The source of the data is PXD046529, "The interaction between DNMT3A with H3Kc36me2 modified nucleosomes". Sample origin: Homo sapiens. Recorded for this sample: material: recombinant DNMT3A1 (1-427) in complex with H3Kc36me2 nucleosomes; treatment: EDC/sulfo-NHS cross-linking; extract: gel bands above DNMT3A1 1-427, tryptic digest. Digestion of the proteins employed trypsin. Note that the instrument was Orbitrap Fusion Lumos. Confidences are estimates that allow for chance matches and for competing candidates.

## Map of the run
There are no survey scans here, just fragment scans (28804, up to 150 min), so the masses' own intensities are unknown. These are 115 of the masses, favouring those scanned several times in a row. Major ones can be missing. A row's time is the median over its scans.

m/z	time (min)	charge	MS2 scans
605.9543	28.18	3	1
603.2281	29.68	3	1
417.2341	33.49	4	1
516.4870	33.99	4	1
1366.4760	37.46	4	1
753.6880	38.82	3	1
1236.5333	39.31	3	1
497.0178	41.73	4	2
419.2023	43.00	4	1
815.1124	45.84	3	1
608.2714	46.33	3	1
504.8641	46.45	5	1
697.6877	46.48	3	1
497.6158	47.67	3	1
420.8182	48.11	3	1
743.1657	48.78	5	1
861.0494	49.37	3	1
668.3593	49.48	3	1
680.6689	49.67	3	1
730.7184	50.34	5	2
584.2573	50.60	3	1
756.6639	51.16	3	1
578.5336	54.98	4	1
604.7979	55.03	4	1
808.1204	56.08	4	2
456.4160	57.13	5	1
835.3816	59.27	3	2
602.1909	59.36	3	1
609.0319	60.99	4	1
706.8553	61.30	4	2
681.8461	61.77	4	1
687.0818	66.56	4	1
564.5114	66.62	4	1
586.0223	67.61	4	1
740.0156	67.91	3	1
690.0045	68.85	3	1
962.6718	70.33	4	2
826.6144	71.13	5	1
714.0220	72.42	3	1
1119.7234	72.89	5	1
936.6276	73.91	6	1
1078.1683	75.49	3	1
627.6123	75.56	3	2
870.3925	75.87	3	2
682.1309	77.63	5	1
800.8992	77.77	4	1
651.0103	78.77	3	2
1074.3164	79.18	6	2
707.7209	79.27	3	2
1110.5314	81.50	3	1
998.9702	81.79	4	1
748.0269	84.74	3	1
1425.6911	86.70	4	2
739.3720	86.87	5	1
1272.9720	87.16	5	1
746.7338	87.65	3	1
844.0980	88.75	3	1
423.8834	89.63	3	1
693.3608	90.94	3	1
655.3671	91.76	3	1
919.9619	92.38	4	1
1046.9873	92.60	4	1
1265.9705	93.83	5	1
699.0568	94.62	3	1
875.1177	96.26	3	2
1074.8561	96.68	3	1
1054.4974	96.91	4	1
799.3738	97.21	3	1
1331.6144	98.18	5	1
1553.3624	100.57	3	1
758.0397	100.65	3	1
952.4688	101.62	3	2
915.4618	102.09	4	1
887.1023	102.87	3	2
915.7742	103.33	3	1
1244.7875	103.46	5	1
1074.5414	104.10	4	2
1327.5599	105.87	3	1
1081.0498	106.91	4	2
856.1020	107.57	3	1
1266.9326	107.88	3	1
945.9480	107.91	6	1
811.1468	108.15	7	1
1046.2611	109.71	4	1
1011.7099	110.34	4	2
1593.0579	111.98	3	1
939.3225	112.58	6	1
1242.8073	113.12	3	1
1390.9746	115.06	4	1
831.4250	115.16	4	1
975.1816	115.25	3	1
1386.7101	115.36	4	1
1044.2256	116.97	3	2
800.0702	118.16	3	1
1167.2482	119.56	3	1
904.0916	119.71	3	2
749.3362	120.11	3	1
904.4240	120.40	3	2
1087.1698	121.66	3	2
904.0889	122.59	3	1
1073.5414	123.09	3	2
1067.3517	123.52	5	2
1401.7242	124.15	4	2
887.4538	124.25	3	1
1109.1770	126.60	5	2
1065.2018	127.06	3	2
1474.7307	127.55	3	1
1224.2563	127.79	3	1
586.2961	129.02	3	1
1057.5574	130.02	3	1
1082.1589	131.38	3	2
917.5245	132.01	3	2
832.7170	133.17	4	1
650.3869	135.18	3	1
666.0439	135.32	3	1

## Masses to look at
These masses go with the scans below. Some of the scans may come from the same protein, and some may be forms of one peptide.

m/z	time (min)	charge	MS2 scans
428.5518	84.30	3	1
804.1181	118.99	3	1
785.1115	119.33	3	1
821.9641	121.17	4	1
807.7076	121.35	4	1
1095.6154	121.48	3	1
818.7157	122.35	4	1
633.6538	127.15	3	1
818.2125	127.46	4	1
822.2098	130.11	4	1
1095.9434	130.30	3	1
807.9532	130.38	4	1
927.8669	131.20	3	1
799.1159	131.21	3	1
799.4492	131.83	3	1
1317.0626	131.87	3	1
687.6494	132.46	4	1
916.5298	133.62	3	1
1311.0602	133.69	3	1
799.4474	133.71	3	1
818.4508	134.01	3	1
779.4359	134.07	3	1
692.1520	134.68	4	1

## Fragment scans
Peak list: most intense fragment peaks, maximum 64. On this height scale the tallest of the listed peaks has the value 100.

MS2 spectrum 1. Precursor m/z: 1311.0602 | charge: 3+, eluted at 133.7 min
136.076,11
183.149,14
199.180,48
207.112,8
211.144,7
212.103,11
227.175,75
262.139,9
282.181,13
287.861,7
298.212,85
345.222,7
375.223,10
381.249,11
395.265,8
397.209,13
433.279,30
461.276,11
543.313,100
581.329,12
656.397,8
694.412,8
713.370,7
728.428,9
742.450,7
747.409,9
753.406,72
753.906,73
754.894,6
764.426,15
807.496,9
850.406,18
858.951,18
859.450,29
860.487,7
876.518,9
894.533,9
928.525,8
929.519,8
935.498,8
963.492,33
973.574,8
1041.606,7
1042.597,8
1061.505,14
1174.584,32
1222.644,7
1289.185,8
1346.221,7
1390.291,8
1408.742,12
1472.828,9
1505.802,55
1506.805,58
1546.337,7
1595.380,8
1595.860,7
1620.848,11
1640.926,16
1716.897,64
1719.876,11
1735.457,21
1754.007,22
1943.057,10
Sequence: no peptide assigned

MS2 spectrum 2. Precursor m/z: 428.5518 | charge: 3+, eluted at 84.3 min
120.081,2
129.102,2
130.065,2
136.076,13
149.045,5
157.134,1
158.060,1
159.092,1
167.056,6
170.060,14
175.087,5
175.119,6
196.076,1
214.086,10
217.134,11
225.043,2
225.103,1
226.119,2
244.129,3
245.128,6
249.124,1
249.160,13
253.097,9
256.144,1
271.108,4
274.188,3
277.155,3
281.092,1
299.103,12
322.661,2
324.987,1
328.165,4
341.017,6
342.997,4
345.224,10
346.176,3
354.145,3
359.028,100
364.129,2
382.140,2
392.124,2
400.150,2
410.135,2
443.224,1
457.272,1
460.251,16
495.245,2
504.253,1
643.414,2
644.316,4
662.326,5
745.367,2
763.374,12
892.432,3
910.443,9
Sequence: LYPFTW(ox)DAVR (confidence 0.90)
From: Maltose/maltodextrin-binding periplasmic protein (malE, P0AEX9, Escherichia coli)
What each peak is:
120.081	imm. F
136.076	imm. Y
159.092	imm. W
175.119	y1
249.160	a2
274.188	y2
277.155	b2
322.661	y5-H2O 2+
328.165	internal-PFT-H2O
345.224	y3
346.176	internal-PFT
443.224	y4-NH3
460.251	y4
495.245	y8-H2O 2+
504.253	y8 2+
644.316	y5-H2O
662.326	y5
745.367	y6-H2O
763.374	y6
892.432	y7-H2O
910.443	y7

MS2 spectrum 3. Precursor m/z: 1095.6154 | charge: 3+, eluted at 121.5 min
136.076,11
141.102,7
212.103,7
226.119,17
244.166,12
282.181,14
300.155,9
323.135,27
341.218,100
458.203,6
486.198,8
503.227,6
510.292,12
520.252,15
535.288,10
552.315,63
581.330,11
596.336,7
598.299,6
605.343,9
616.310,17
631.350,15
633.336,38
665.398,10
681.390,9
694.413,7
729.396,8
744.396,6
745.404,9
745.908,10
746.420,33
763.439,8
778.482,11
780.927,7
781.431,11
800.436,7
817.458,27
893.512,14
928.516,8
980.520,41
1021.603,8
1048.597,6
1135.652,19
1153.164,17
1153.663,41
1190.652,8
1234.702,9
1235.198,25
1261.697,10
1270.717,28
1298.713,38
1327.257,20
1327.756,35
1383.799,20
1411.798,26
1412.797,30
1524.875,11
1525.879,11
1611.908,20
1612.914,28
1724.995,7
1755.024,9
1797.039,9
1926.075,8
Sequence: (cam)-YNGKLIAYPIAVEALSLIYNKDLLPNPPK (confidence 0.65) / YNGK(cam)LIAYPIAVEALSLIYNKDLLPNPPK (confidence 0.10)
Same sequence; the site is what is uncertain.
From: Maltose/maltodextrin-binding periplasmic protein (malE, P0AEX9, Escherichia coli), if the peptide is right
What each peak is for the leading candidate:
136.076	imm. Y
212.103	internal-PN
244.166	y2
282.181	internal-PIA
300.155	internal-AVE
341.218	y3
503.227	b4-NH3
510.292	internal-PIAVE
520.252	b4
535.288	y5-NH3
552.315	y5
581.330	internal-PIAVEA
605.343	a5
616.310	b5-NH3
631.350	b11 2+
633.336	b5
665.398	y6
729.396	b6-NH3
745.404	b13 2+
745.908	b13 2+ M+1
746.420	b6
778.482	y7
780.927	b14 2+
781.431	b14 2+ M+1
800.436	b7-NH3
817.458	b7
893.512	y8
928.516	b17-H2O 2+
980.520	b8
1021.603	y9
1135.652	y10
1153.164	y21 2+
1153.663	y21 2+ M+1
1190.652	b10
1234.702	y22 2+
1235.198	y22 2+ M+1
1261.697	b11
1298.713	y11
1411.798	y12
1412.797	y12 M+1
1524.875	y13
1525.879	y13 M+1
1611.908	y14
1612.914	y14 M+1
1724.995	y15

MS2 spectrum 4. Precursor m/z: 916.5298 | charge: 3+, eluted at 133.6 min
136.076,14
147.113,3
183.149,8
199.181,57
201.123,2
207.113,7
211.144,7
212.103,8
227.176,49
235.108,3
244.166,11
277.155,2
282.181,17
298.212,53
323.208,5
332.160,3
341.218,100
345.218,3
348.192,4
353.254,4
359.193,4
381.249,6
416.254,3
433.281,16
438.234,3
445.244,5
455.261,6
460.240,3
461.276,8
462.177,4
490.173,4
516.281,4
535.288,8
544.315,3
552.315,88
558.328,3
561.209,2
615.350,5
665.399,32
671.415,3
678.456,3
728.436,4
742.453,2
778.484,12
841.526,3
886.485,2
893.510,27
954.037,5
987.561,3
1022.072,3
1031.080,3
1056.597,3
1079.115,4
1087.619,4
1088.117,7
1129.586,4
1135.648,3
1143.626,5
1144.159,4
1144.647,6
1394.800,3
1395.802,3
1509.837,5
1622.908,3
Sequence: LIAYPIAVE(-h2o)ALSLIYNKDLLPNPPK (confidence 0.45) / LIAYPIAVEALS(-h2o)LIYNKDLLPNPPK (confidence 0.35)
Same sequence; the site is what is uncertain.
From: Maltose/maltodextrin-binding periplasmic protein (malE, P0AEX9, Escherichia coli)
What each peak is for the leading candidate:
136.076	imm. Y
147.113	y1
183.149	internal-PI-CO
199.181	a2
201.123	internal-LS
207.113	internal-AY-CO
211.144	internal-PI
212.103	internal-PN
227.176	b2
235.108	internal-AY
244.166	y2
277.155	internal-IY
282.181	internal-PIA
298.212	b3
323.208	y3-H2O
332.160	internal-AYP
341.218	y3
348.192	internal-IAY
381.249	internal-PIAV
433.281	a4
438.234	y4-NH3
445.244	internal-IAYP
455.261	y4
461.276	b4
535.288	y5-NH3
552.315	y5
558.328	b5
665.399	y6
671.415	b6
742.453	b7
778.484	y7
841.526	b8
893.510	y8
954.037	y17 2+
1135.648	y10
1144.159	y21 2+

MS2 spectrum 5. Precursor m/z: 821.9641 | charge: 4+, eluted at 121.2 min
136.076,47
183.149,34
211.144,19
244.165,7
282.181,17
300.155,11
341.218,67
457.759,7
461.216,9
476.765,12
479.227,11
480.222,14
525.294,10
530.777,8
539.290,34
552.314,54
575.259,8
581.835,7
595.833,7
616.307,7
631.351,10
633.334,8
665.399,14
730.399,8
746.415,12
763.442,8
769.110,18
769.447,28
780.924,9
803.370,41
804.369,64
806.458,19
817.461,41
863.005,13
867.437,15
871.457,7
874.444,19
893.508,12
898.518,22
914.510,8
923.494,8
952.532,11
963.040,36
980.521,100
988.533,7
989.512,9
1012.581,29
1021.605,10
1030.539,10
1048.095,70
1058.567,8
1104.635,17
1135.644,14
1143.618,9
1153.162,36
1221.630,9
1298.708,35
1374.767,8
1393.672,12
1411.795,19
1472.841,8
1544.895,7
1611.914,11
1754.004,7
Sequence: YNGK(cam)LIAYPIAVEALSLIYNKDLLPNPPK (confidence 0.50) / (cam)-YNGKLIAYPIAVEALSLIYNKDLLPNPPK (confidence 0.15)
Same sequence; the site is what is uncertain.
From: Maltose/maltodextrin-binding periplasmic protein (malE, P0AEX9, Escherichia coli), if the peptide is right
What each peak is for the leading candidate:
136.076	imm. Y
183.149	internal-PI-CO
211.144	internal-PI
244.165	y2
282.181	internal-PIA
300.155	internal-AVE
341.218	y3
530.777	b9-NH3 2+
539.290	b9 2+
552.314	y5
595.833	b10 2+
616.307	b5-NH3
631.351	b11 2+
633.334	b5
665.399	y6
746.415	b6
769.110	y21 3+
769.447	y21 3+ M+1
780.924	b14 2+
806.458	y14 2+
817.461	b7
863.005	y15 2+
893.508	y8
898.518	y16 2+
963.040	y17 2+
980.521	b8
1012.581	y18 2+
1021.605	y9
1048.095	y19 2+
1104.635	y20 2+
1135.644	y10
1153.162	y21 2+
1298.708	y11
1411.795	y12
1611.914	y14

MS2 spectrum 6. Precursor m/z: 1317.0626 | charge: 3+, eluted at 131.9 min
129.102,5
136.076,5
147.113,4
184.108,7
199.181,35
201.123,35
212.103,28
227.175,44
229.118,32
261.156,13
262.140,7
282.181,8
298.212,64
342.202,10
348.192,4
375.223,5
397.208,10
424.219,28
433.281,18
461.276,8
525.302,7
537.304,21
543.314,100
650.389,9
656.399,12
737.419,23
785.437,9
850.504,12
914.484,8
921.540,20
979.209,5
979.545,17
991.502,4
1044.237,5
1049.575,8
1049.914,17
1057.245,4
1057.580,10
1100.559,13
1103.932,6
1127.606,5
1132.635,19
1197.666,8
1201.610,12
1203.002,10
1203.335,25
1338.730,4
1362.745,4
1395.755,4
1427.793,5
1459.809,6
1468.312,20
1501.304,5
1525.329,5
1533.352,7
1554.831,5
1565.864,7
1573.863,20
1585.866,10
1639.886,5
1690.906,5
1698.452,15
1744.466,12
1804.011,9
Sequence: LIAYPIAVEALSLIYN(deam)KDLLPNPPKTWEEIPALDK (confidence 0.55) / LIAYPIAVEALSLIYNKDLLPN(deam)PPKTWEEIPALDK (confidence 0.20) / LIAYPIAVEALSLIYNKDLLPNPPKTWEEIPALDK isolated at M+1 (confidence 0.15)
The 1 Da shift has two readings: isotope or deamidation.
From: Maltose/maltodextrin-binding periplasmic protein (malE, P0AEX9, Escherichia coli)
What each peak is for the leading candidate:
129.102	y1-H2O
136.076	imm. Y
147.113	y1
199.181	a2
227.175	b2
262.140	y2
282.181	internal-PIA
298.212	b3
342.202	internal-DLL
348.192	internal-IAY
375.223	y3
397.208	internal-PALD
433.281	a4
461.276	b4
525.302	y5-H2O
543.314	y5
656.399	y6
785.437	y7
914.484	y8
1100.559	y9
1201.610	y10
1554.831	y27 2+
1573.863	b28-H2O 2+
1639.886	y29 2+

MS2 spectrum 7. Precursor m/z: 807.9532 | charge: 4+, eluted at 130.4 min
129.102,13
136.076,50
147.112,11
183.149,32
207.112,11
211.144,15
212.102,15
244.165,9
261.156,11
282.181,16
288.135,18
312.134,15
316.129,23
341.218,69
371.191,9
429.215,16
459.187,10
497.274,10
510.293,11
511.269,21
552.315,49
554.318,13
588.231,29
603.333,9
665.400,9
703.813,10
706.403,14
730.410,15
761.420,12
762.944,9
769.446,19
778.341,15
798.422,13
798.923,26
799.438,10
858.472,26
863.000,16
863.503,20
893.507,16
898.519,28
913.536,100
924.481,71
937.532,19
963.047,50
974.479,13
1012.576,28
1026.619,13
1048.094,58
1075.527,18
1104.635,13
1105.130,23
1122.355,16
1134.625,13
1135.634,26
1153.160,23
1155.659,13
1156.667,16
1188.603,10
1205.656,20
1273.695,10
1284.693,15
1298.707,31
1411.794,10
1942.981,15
Sequence: YN(deam)GKLIAYPIAVEALSLIYNKDLLPNPPK (confidence 0.95)
From: Maltose/maltodextrin-binding periplasmic protein (malE, P0AEX9, Escherichia coli)
What each peak is:
129.102	y1-H2O
136.076	imm. Y
147.112	y1
183.149	internal-PI-CO
211.144	internal-PI
212.102	internal-PN
244.165	y2
282.181	internal-PIA
341.218	y3
371.191	internal-AVEA
510.293	internal-PIAVE
511.269	b9 2+
552.315	y5
603.333	b11 2+
665.400	y6
706.403	y12 2+
761.420	b7
762.944	y13 2+
863.000	y15 2+
863.503	y15 2+ M+1
893.507	y8
898.519	y16 2+
924.481	b8
963.047	y17 2+
1012.576	y18 2+
1048.094	y19 2+
1104.635	y20 2+
1105.130	y20 2+ M+1
1134.625	b10
1153.160	y21 2+
1205.656	b11
1273.695	b23-H2O 2+
1298.707	y11
1411.794	y12

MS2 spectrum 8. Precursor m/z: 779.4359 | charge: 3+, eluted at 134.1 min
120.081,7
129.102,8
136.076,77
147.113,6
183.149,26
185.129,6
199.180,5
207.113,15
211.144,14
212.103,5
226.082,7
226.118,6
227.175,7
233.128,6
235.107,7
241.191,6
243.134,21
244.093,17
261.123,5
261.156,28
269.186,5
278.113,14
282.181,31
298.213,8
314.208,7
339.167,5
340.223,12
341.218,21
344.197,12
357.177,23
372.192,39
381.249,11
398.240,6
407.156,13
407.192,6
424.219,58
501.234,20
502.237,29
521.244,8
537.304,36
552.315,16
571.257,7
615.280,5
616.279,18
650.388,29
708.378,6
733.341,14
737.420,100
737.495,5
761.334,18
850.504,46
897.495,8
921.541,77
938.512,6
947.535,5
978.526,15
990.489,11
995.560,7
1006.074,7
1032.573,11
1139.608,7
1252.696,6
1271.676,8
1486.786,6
Sequence: not identified

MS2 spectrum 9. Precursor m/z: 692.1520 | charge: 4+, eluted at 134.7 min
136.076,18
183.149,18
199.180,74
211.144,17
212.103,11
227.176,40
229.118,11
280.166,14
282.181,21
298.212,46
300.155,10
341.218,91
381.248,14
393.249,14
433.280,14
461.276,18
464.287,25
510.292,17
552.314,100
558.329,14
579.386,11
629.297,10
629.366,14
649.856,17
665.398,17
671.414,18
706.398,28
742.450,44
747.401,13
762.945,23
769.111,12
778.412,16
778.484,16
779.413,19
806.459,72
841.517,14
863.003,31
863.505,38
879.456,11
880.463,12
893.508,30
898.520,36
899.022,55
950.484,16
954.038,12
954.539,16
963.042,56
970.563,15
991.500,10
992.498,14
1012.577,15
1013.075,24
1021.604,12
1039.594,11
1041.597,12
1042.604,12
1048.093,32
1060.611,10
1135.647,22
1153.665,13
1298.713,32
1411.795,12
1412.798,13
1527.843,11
Compared with scan 7, this peptide measures about 463.20 Da lighter. Shared peaks include that scan's y12, y12 2+, y13 2+, y15 2+, y16 2+, y17 2+, y18 2+ and y19 2+. Shifted by that mass: that scan's b7 to 298.212 (b3 here), b8 to 461.276 (b4 here), b10 to 671.414 (b6 here), b11 to 742.450 (b7 here).
Sequence: LIAYPIAVEALSLIYNKDLLPNPPK (confidence 0.99)
From: Maltose/maltodextrin-binding periplasmic protein (malE, P0AEX9, Escherichia coli)
What each peak is:
136.076	imm. Y
183.149	internal-PI-CO
199.180	a2
211.144	internal-PI
212.103	internal-PN
227.176	b2
229.118	internal-VE
282.181	internal-PIA
298.212	b3
300.155	internal-AVE
341.218	y3
381.248	internal-PIAV
433.280	a4
461.276	b4
510.292	internal-PIAVE
552.314	y5
558.329	b5
649.856	y11 2+
665.398	y6
671.414	b6
706.398	y12 2+
742.450	b7
762.945	y13 2+
769.111	y21 3+
778.484	y7
806.459	y14 2+
841.517	b8
863.003	y15 2+
863.505	y15 2+ M+1
893.508	y8
898.520	y16 2+
899.022	y16 2+ M+1
954.038	y17-H2O 2+
954.539	y17-H2O 2+ M+1
963.042	y17 2+
970.563	b9
1012.577	y18 2+
1013.075	y18 2+ M+1
1021.604	y9
1041.597	b10
1042.604	b10 M+1
1048.093	y19 2+
1135.647	y10
1298.713	y11
1411.795	y12
1412.798	y12 M+1

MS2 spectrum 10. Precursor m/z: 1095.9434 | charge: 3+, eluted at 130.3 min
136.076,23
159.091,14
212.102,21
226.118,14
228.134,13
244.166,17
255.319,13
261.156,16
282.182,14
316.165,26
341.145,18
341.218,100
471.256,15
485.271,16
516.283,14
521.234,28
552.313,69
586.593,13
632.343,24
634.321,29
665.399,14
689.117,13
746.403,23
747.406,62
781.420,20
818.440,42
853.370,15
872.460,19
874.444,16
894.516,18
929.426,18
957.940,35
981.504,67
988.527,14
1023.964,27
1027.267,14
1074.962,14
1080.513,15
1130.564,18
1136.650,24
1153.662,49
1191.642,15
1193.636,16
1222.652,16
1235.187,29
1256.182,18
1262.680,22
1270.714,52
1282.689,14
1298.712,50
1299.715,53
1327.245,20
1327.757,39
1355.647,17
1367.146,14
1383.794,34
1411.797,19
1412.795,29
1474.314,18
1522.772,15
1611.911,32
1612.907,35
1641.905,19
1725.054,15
Compared with scan 7, this peptide measures about 57.02 Da heavier. Recurring here: that scan's y2, y3, y5, y6, y11 and y12. Shifted by that mass: scan 7's b7 to 818.440, b8 to 981.504, b10 to 1191.642, b11 to 1262.680.
Sequence: YNGK(cm)LIAYPIAVEALSLIYNKDLLPNPPK (confidence 0.70)
From: Maltose/maltodextrin-binding periplasmic protein (malE, P0AEX9, Escherichia coli), if the peptide is right
What each peak is:
136.076	imm. Y
228.134	y4 2+
244.166	y2
282.182	internal-PIA
341.218	y3
471.256	internal-NGK(cm)L
521.234	b4
552.313	y5
634.321	b5
665.399	y6
747.406	b6
781.420	b14 2+
818.440	b7
981.504	b8
1191.642	b10
1262.680	b11
1298.712	y11
1299.715	y11 M+1
1411.797	y12
1412.795	y12 M+1
1611.911	y14
1612.907	y14 M+1

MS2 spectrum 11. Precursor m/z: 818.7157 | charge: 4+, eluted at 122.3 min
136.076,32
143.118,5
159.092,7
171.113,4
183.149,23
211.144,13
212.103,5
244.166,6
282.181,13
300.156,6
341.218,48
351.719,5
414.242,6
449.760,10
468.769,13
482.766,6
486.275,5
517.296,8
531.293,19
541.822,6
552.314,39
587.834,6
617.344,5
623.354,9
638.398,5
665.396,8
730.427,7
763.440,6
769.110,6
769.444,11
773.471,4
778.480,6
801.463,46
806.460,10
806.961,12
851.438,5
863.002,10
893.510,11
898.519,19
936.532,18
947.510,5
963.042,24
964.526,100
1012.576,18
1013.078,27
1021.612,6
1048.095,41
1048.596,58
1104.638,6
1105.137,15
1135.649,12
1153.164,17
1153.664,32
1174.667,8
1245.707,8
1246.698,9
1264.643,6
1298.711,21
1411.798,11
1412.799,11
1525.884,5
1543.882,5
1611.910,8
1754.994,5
Sequence: YNGK(ac)LIAYPIAVEALSLIYNKDLLPNPPK isolated at M+2 (confidence 0.90)
From: Maltose/maltodextrin-binding periplasmic protein (malE, P0AEX9, Escherichia coli)
What each peak is:
136.076	imm. Y
143.118	imm. K(ac)
171.113	y3 2+
183.149	internal-PI-CO
211.144	internal-PI
212.103	internal-PN
244.166	y2
282.181	internal-PIA
300.156	internal-AVE
341.218	y3
552.314	y5
665.396	y6
769.110	y21 3+
769.444	y21 3+ M+1
778.480	y7
806.460	y14 2+
806.961	y14 2+ M+1
863.002	y15 2+
893.510	y8
898.519	y16 2+
963.042	y17 2+
1012.576	y18 2+
1013.078	y18 2+ M+1
1021.612	y9
1048.095	y19 2+
1048.596	y19 2+ M+1
1104.638	y20 2+
1105.137	y20 2+ M+1
1135.649	y10
1153.164	y21 2+
1153.664	y21 2+ M+1
1298.711	y11
1411.798	y12
1412.799	y12 M+1
1611.910	y14

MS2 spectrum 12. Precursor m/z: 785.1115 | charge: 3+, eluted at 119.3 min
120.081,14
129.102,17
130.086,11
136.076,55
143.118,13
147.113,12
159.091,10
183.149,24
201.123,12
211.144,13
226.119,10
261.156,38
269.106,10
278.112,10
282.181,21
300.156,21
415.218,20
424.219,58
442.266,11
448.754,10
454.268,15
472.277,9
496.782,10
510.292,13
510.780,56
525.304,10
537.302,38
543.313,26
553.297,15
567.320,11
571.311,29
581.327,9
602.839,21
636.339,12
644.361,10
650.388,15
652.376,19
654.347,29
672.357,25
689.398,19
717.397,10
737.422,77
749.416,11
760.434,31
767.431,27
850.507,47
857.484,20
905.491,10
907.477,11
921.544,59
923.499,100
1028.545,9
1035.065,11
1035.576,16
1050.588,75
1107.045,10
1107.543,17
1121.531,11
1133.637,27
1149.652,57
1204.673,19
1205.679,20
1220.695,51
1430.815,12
Sequence: YNGKLIAYPIAVEALSLIYNK (confidence 0.99)
From: Maltose/maltodextrin-binding periplasmic protein (malE, P0AEX9, Escherichia coli)
What each peak is:
129.102	y1-H2O
130.086	y1-NH3
136.076	imm. Y
147.113	y1
183.149	internal-PI-CO
201.123	internal-LS
211.144	internal-PI
261.156	y2
278.112	b2
282.181	internal-PIA
300.156	internal-AVE
424.219	y3
510.292	internal-PIAVE
510.780	b9 2+
537.302	y4
567.320	b10 2+
581.327	internal-PIAVEA
602.839	b11 2+
650.388	y5
652.376	b12 2+
689.398	b6
737.422	y6
760.434	b7
850.507	y7
905.491	b8-H2O
921.544	y8
923.499	b8
1050.588	y9
1133.637	b10
1149.652	y10
1204.673	b11
1205.679	b11 M+1
1220.695	y11
1430.815	y13

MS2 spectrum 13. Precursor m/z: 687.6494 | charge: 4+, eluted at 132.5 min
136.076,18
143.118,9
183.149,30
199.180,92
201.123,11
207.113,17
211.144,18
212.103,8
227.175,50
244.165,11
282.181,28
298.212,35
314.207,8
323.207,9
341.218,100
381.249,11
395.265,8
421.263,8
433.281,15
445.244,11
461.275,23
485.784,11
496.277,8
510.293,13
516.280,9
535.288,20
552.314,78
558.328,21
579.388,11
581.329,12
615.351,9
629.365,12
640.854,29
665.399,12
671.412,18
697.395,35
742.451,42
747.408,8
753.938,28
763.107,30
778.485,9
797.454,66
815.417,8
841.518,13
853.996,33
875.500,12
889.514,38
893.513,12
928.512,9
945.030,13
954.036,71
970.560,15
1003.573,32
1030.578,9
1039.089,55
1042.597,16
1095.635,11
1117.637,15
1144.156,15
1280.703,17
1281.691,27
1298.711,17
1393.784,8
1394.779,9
Sequence: not identified

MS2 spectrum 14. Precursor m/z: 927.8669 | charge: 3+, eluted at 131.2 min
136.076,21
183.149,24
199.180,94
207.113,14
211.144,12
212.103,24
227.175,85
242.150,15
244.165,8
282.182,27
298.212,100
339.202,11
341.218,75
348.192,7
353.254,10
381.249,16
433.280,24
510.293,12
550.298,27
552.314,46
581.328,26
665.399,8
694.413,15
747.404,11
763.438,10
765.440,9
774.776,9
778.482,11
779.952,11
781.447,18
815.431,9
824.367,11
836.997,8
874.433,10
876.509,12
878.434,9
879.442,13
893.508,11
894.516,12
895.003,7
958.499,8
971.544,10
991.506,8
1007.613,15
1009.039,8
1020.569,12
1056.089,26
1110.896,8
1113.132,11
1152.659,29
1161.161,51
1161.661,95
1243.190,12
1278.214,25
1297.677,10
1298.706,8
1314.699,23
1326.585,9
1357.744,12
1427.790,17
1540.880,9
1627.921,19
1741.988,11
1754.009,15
Sequence: no reliable match

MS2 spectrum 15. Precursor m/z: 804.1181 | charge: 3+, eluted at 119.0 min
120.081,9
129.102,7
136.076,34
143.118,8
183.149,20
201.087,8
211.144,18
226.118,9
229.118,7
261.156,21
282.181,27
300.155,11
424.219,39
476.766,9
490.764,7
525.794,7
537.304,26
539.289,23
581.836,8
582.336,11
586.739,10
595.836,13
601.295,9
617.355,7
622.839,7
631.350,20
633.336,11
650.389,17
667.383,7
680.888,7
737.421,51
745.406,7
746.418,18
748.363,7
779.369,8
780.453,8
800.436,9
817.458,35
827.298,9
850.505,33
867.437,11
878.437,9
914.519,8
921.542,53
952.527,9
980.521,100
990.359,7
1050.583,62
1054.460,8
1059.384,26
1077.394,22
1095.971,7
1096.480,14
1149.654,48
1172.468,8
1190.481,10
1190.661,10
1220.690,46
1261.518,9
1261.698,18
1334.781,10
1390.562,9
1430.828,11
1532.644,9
Relative to scan 12, the neutral mass is about 57.02 Da heavier. Shared peaks include scan 12's y5, y6, y7, y8, y9, y10, y11 and y13. Shifted by that mass, divided by the ion's charge: scan 12's b6 to 746.418, b7 to 817.458, b8 to 980.521, b9 2+ to 539.289, b10 to 1190.661.
Sequence: YNGK(cam)LIAYPIAVEALSLIYNK (confidence 0.60) / (cam)-YNGKLIAYPIAVEALSLIYNK (confidence 0.05)
Same sequence; the site is what is uncertain.
From: Maltose/maltodextrin-binding periplasmic protein (malE, P0AEX9, Escherichia coli), if the peptide is right
What each peak is for the leading candidate:
129.102	y1-H2O
136.076	imm. Y
183.149	internal-PI-CO
201.087	internal-EA
211.144	internal-PI
229.118	internal-VE
261.156	y2
282.181	internal-PIA
300.155	internal-AVE
424.219	y3
490.764	b8 2+
525.794	y9 2+
537.304	y4
539.289	b9 2+
595.836	b10 2+
622.839	b11-NH3 2+
631.350	b11 2+
633.336	b5
650.389	y5
680.888	b12 2+
737.421	y6
745.406	b13 2+
746.418	b6
800.436	b7-NH3
817.458	b7
850.505	y7
921.542	y8
952.527	a8
980.521	b8
1050.583	y9
1149.654	y10
1190.661	b10
1220.690	y11
1261.698	b11
1430.828	y13

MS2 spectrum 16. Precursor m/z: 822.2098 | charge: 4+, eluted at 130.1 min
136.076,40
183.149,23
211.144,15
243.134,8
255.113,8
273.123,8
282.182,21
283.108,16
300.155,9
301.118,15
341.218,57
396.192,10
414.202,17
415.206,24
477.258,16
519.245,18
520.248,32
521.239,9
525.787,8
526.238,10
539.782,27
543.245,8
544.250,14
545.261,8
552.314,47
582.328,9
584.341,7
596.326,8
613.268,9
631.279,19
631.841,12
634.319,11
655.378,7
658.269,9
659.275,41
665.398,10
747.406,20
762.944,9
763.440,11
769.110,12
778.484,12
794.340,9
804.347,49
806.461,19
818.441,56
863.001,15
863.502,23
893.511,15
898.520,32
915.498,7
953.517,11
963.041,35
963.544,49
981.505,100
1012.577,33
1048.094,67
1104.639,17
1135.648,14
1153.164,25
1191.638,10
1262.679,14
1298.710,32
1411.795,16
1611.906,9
Against scan 7, this peptide measures about 57.03 Da heavier. The peaks in common include that scan's y13 2+, y15 2+, y16 2+, y17 2+, y18 2+, y19 2+, y20 2+ and y21 2+. Moved by the same mass, divided by the ion's charge: that scan's b7 to 818.441, b8 to 981.505, b9 2+ to 539.782, b10 to 1191.638, b11 to 1262.679.
Sequence: YNGK(cm)LIAYPIAVEALSLIYNKDLLPNPPK (confidence 0.70)
From: Maltose/maltodextrin-binding periplasmic protein (malE, P0AEX9, Escherichia coli), if the peptide is right
What each peak is:
136.076	imm. Y
183.149	internal-PI-CO
211.144	internal-PI
282.182	internal-PIA
300.155	internal-AVE
341.218	y3
521.239	b4
539.782	b9 2+
552.314	y5
596.326	b10 2+
631.841	b11 2+
634.319	b5
665.398	y6
747.406	b6
762.944	y13 2+
763.440	y13 2+ M+1
769.110	y21 3+
778.484	y7
806.461	y14 2+
818.441	b7
863.001	y15 2+
863.502	y15 2+ M+1
893.511	y8
898.520	y16 2+
963.041	y17 2+
963.544	y17 2+ M+1
981.505	b8
1012.577	y18 2+
1048.094	y19 2+
1104.639	y20 2+
1135.648	y10
1153.164	y21 2+
1191.638	b10
1262.679	b11
1298.710	y11
1411.795	y12
1611.906	y14

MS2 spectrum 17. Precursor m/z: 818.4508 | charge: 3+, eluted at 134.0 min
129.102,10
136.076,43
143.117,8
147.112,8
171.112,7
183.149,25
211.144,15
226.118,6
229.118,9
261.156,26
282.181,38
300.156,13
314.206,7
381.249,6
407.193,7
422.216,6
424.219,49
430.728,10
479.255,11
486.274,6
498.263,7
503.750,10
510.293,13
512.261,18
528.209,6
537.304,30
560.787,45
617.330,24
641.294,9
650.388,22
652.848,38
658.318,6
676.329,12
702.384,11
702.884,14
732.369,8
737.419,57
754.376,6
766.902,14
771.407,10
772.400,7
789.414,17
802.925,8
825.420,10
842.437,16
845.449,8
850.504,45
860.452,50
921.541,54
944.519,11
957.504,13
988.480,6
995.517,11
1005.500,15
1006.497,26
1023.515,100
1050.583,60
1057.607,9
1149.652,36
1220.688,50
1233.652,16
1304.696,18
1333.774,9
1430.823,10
Sequence: unassigned

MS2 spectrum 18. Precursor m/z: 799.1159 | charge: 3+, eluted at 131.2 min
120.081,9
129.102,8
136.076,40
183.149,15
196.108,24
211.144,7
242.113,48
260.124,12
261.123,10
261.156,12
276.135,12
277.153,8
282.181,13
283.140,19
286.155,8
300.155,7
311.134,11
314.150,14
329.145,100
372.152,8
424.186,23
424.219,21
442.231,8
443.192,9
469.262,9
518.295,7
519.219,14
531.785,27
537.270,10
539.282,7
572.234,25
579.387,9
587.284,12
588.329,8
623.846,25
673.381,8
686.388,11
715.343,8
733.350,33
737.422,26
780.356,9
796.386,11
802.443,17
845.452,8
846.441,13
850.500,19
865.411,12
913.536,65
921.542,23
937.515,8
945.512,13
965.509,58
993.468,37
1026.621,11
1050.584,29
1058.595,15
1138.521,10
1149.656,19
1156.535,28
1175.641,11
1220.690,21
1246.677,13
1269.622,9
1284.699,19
Compared with scan 12, the neutral mass is about 42.01 Da heavier. The peaks in common include scan 12's y2, y3, y6, y7, y8, y9, y10 and y11. Moved by the same mass, divided by the ion's charge: scan 12's b7 to 802.443, b8 to 965.509, b9 2+ to 531.785, b10 to 1175.641, b10 2+ to 588.329.
Sequence: (ac)-YNGKLIAYPIAVEALSLIYNK (confidence 0.60)
From: Maltose/maltodextrin-binding periplasmic protein (malE, P0AEX9, Escherichia coli), if the peptide is right
What each peak is:
129.102	y1-H2O
136.076	imm. Y
261.156	y2
282.181	internal-PIA
300.155	internal-AVE
424.219	y3
531.785	b9 2+
588.329	b10 2+
623.846	b11 2+
673.381	b12 2+
737.422	y6
802.443	b7
850.500	y7
921.542	y8
937.515	a8
965.509	b8
1050.584	y9
1149.656	y10
1175.641	b10
1220.690	y11
1246.677	b11

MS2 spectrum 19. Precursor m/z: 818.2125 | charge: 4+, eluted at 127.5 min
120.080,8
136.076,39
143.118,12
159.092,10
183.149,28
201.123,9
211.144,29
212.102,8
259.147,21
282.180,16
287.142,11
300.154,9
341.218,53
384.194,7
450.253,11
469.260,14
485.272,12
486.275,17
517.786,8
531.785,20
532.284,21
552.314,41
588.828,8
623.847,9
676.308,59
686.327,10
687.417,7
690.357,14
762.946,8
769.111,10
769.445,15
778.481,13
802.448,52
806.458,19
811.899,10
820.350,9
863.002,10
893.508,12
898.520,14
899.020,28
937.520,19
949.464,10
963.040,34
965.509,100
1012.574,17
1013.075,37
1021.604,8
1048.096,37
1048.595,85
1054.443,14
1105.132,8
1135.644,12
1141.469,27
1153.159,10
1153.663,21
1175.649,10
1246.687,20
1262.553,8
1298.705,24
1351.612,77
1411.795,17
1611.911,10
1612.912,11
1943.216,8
Sequence: (ac)-YNGKLIAYPIAVEALSLIYNKDLLPNPPK (confidence 0.35) / YNGK(ac)LIAYPIAVEALSLIYNKDLLPNPPK (confidence 0.15)
Same sequence; the site is what is uncertain.
From: Maltose/maltodextrin-binding periplasmic protein (malE, P0AEX9, Escherichia coli), if the peptide is right
What each peak is for the leading candidate:
136.076	imm. Y
183.149	internal-PI-CO
201.123	internal-LS
211.144	internal-PI
212.102	internal-PN
282.180	internal-PIA
300.154	internal-AVE
341.218	y3
531.785	b9 2+
532.284	b9 2+ M+1
552.314	y5
623.847	b11 2+
762.946	y13 2+
769.111	y21 3+
769.445	y21 3+ M+1
778.481	y7
802.448	b7
806.458	y14 2+
863.002	y15 2+
893.508	y8
898.520	y16 2+
899.020	y16 2+ M+1
937.520	a8
963.040	y17 2+
965.509	b8
1012.574	y18 2+
1013.075	y18 2+ M+1
1021.604	y9
1048.096	y19 2+
1048.595	y19 2+ M+1
1135.644	y10
1153.159	y21 2+
1153.663	y21 2+ M+1
1175.649	b10
1246.687	b11
1298.705	y11
1411.795	y12
1611.911	y14
1612.912	y14 M+1

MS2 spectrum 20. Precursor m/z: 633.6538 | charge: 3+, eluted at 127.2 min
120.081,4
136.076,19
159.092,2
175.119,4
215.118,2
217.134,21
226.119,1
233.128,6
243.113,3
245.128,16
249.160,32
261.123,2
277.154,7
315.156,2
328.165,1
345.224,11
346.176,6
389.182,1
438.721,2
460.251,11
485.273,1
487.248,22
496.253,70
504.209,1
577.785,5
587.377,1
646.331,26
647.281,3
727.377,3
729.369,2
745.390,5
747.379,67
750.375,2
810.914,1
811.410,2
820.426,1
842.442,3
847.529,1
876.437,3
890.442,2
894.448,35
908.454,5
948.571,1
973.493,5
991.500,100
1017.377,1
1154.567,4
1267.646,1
Compared with scan 2, the neutral mass is about 615.31 Da heavier. Shared peaks include that scan's y1, y3 and y4.
Sequence: (ac)-AFQDKLYPFTWDAVR (confidence 0.85)
From: Maltose/maltodextrin-binding periplasmic protein (malE, P0AEX9, Escherichia coli)
What each peak is:
120.081	imm. F
136.076	imm. Y
159.092	imm. W
175.119	y1
217.134	internal-PF-CO
233.128	a2
243.113	b2-H2O
245.128	internal-PF
249.160	internal-LY-CO
261.123	b2
277.154	internal-LY
315.156	y5-NH3 2+
328.165	internal-PFT-H2O
345.224	y3
346.176	internal-PFT
389.182	b3
438.721	y7-H2O 2+
460.251	y4
485.273	internal-QDKL
487.248	y8-H2O 2+
496.253	y8 2+
504.209	b4
577.785	y9 2+
646.331	y5
647.281	internal-PFTWD
727.377	b6-H2O
729.369	y6-H2O
745.390	b6
747.379	y6
810.914	y13-H2O 2+
811.410	y13-NH3 2+
876.437	y7-H2O
890.442	b7-H2O
894.448	y7
908.454	b7
973.493	y8-H2O
991.500	y8
1154.567	y9
1267.646	y10

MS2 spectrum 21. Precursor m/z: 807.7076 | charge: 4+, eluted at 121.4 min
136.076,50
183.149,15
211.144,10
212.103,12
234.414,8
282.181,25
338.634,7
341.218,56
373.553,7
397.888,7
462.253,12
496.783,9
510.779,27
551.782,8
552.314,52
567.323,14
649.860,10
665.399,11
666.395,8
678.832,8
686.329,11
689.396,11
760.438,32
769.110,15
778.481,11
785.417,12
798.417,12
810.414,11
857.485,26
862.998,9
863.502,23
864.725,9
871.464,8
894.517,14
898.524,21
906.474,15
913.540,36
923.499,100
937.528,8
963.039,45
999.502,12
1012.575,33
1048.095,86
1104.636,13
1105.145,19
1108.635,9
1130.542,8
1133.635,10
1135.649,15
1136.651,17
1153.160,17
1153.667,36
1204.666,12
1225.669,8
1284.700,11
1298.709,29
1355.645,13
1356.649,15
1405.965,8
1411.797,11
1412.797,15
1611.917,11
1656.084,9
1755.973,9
Against scan 7, the neutral mass is about 0.98 Da lighter. Recurring here: scan 7's y12, y15 2+, y16 2+, y17 2+, y18 2+, y19 2+, y20 2+ and y21 2+. Shifted by that mass, divided by the ion's charge: that scan's b7 to 760.438, b8 to 923.499, b9 2+ to 510.779, b10 to 1133.635, b11 to 1204.666.
Sequence: YNGKLIAYPIAVEALSLIYNKDLLPNPPK (confidence 0.99)
From: Maltose/maltodextrin-binding periplasmic protein (malE, P0AEX9, Escherichia coli)
What each peak is:
136.076	imm. Y
183.149	internal-PI-CO
211.144	internal-PI
212.103	internal-PN
282.181	internal-PIA
341.218	y3
462.253	b8 2+
510.779	b9 2+
552.314	y5
567.323	b10 2+
649.860	y11 2+
665.399	y6
689.396	b6
760.438	b7
769.110	y21 3+
778.481	y7
862.998	y15 2+
898.524	y16 2+
906.474	b8-NH3
923.499	b8
963.039	y17 2+
1012.575	y18 2+
1048.095	y19 2+
1104.636	y20 2+
1105.145	y20 2+ M+1
1133.635	b10
1135.649	y10
1136.651	y10 M+1
1153.160	y21 2+
1153.667	y21 2+ M+1
1204.666	b11
1225.669	b22 2+
1298.709	y11
1411.797	y12
1412.797	y12 M+1
1611.917	y14

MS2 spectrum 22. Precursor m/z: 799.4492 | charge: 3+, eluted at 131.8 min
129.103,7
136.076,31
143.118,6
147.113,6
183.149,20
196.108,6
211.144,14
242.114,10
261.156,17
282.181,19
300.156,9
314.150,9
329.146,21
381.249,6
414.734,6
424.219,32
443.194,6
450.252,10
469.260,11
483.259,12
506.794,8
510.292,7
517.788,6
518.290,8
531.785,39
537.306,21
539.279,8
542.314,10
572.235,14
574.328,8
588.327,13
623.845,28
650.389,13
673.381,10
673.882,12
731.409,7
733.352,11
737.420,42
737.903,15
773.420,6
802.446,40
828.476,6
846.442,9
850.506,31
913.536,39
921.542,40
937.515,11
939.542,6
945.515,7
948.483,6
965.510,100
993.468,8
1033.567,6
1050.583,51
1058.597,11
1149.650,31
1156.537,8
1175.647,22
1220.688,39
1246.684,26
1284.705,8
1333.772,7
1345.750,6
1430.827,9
Sequence: (ac)-YNGKLIAYPIAVEALSLIYNK isolated at M+1 (confidence 0.98)
From: Maltose/maltodextrin-binding periplasmic protein (malE, P0AEX9, Escherichia coli)
What each peak is:
129.103	y1-H2O
136.076	imm. Y
147.113	y1
183.149	internal-PI-CO
211.144	internal-PI
261.156	y2
282.181	internal-PIA
300.156	internal-AVE
381.249	internal-PIAV
424.219	y3
483.259	b8 2+
510.292	internal-PIAVE
531.785	b9 2+
537.306	y4
588.327	b10 2+
623.845	b11 2+
650.389	y5
673.381	b12 2+
673.882	b12 2+ M+1
731.409	b6
737.420	y6
737.903	b13 2+
773.420	b14 2+
802.446	b7
850.506	y7
921.542	y8
937.515	a8
948.483	b8-NH3
965.510	b8
1050.583	y9
1149.650	y10
1175.647	b10
1220.688	y11
1246.684	b11
1333.772	y12
1345.750	b12
1430.827	y13

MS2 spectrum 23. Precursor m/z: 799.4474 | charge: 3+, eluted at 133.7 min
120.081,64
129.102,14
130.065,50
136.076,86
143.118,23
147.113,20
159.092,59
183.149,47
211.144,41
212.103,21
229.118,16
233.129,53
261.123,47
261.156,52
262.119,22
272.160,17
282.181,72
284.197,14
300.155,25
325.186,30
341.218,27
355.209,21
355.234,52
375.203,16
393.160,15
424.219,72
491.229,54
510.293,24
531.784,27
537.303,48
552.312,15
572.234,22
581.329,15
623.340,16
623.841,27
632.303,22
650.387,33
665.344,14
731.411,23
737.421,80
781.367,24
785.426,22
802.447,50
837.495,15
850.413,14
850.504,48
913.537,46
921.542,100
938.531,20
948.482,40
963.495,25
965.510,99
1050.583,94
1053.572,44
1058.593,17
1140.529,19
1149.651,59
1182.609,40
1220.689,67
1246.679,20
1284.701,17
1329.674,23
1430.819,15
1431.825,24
Sequence: (ac)-YNGKLIAYPIAVEALSLIYNK isolated at M+1 (confidence 0.55) / YNGK(ac)LIAYPIAVEALSLIYNK isolated at M+1 (confidence 0.40)
Same sequence; the site is what is uncertain.
From: Maltose/maltodextrin-binding periplasmic protein (malE, P0AEX9, Escherichia coli)
What each peak is for the leading candidate:
129.102	y1-H2O
136.076	imm. Y
147.113	y1
183.149	internal-PI-CO
211.144	internal-PI
229.118	internal-VE
233.129	internal-YP-CO
261.123	internal-YP
261.156	y2
272.160	internal-ALS
282.181	internal-PIA
284.197	internal-IAV
300.155	internal-AVE
424.219	y3
510.293	internal-PIAVE
531.784	b9 2+
537.303	y4
581.329	internal-PIAVEA
623.841	b11 2+
650.387	y5
731.411	b6
737.421	y6
785.426	b7-NH3
802.447	b7
850.504	y7
921.542	y8
948.482	b8-NH3
965.510	b8
1050.583	y9
1149.651	y10
1220.689	y11
1246.679	b11
1430.819	y13
1431.825	y13 M+1

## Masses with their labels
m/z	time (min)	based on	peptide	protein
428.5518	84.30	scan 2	LYPFTW(ox)DAVR	malE
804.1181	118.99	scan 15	YNGK(cam)LIAYPIAVEALSLIYNK (uncertain)	malE, if the peptide is right
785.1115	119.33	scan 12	YNGKLIAYPIAVEALSLIYNK	malE
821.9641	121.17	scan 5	YNGK(cam)LIAYPIAVEALSLIYNKDLLPNPPK (uncertain)	malE, if the peptide is right
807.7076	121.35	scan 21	YNGKLIAYPIAVEALSLIYNKDLLPNPPK	malE
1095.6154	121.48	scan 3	(cam)-YNGKLIAYPIAVEALSLIYNKDLLPNPPK (uncertain)	malE, if the peptide is right
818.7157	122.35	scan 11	YNGK(ac)LIAYPIAVEALSLIYNKDLLPNPPK isolated at M+2	malE
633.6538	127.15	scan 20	(ac)-AFQDKLYPFTWDAVR	malE
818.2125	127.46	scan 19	(ac)-YNGKLIAYPIAVEALSLIYNKDLLPNPPK (only a guess)	malE, if the peptide is right
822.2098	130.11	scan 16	YNGK(cm)LIAYPIAVEALSLIYNKDLLPNPPK (uncertain)	malE, if the peptide is right
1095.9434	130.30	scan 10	YNGK(cm)LIAYPIAVEALSLIYNKDLLPNPPK (uncertain)	malE, if the peptide is right
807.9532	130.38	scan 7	YN(deam)GKLIAYPIAVEALSLIYNKDLLPNPPK	malE
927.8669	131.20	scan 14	unassigned	-
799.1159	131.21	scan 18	(ac)-YNGKLIAYPIAVEALSLIYNK (uncertain)	malE, if the peptide is right
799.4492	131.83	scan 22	(ac)-YNGKLIAYPIAVEALSLIYNK isolated at M+1	malE
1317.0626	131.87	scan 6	LIAYPIAVEALSLIYN(deam)KDLLPNPPKTWEEIPALDK (uncertain)	malE
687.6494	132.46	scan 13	unassigned	-
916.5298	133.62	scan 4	LIAYPIAVE(-h2o)ALSLIYNKDLLPNPPK (site uncertain)	malE
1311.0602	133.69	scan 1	unassigned	-
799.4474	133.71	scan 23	(ac)-YNGKLIAYPIAVEALSLIYNK isolated at M+1 (site uncertain)	malE
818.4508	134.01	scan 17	unassigned	-
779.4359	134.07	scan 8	unassigned	-
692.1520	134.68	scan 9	LIAYPIAVEALSLIYNKDLLPNPPK	malE

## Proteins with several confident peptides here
- Scans 2, 4, 6, 7, 9, 11, 12, 20, 21, 22 and 23: 6 peptides of Maltose/maltodextrin-binding periplasmic protein (malE, P0AEX9, Escherichia coli). These scans cover residues 110-163 of its 396 residues. Scans 3, 5, 10, 15, 16, 18 and 19 may belong here too.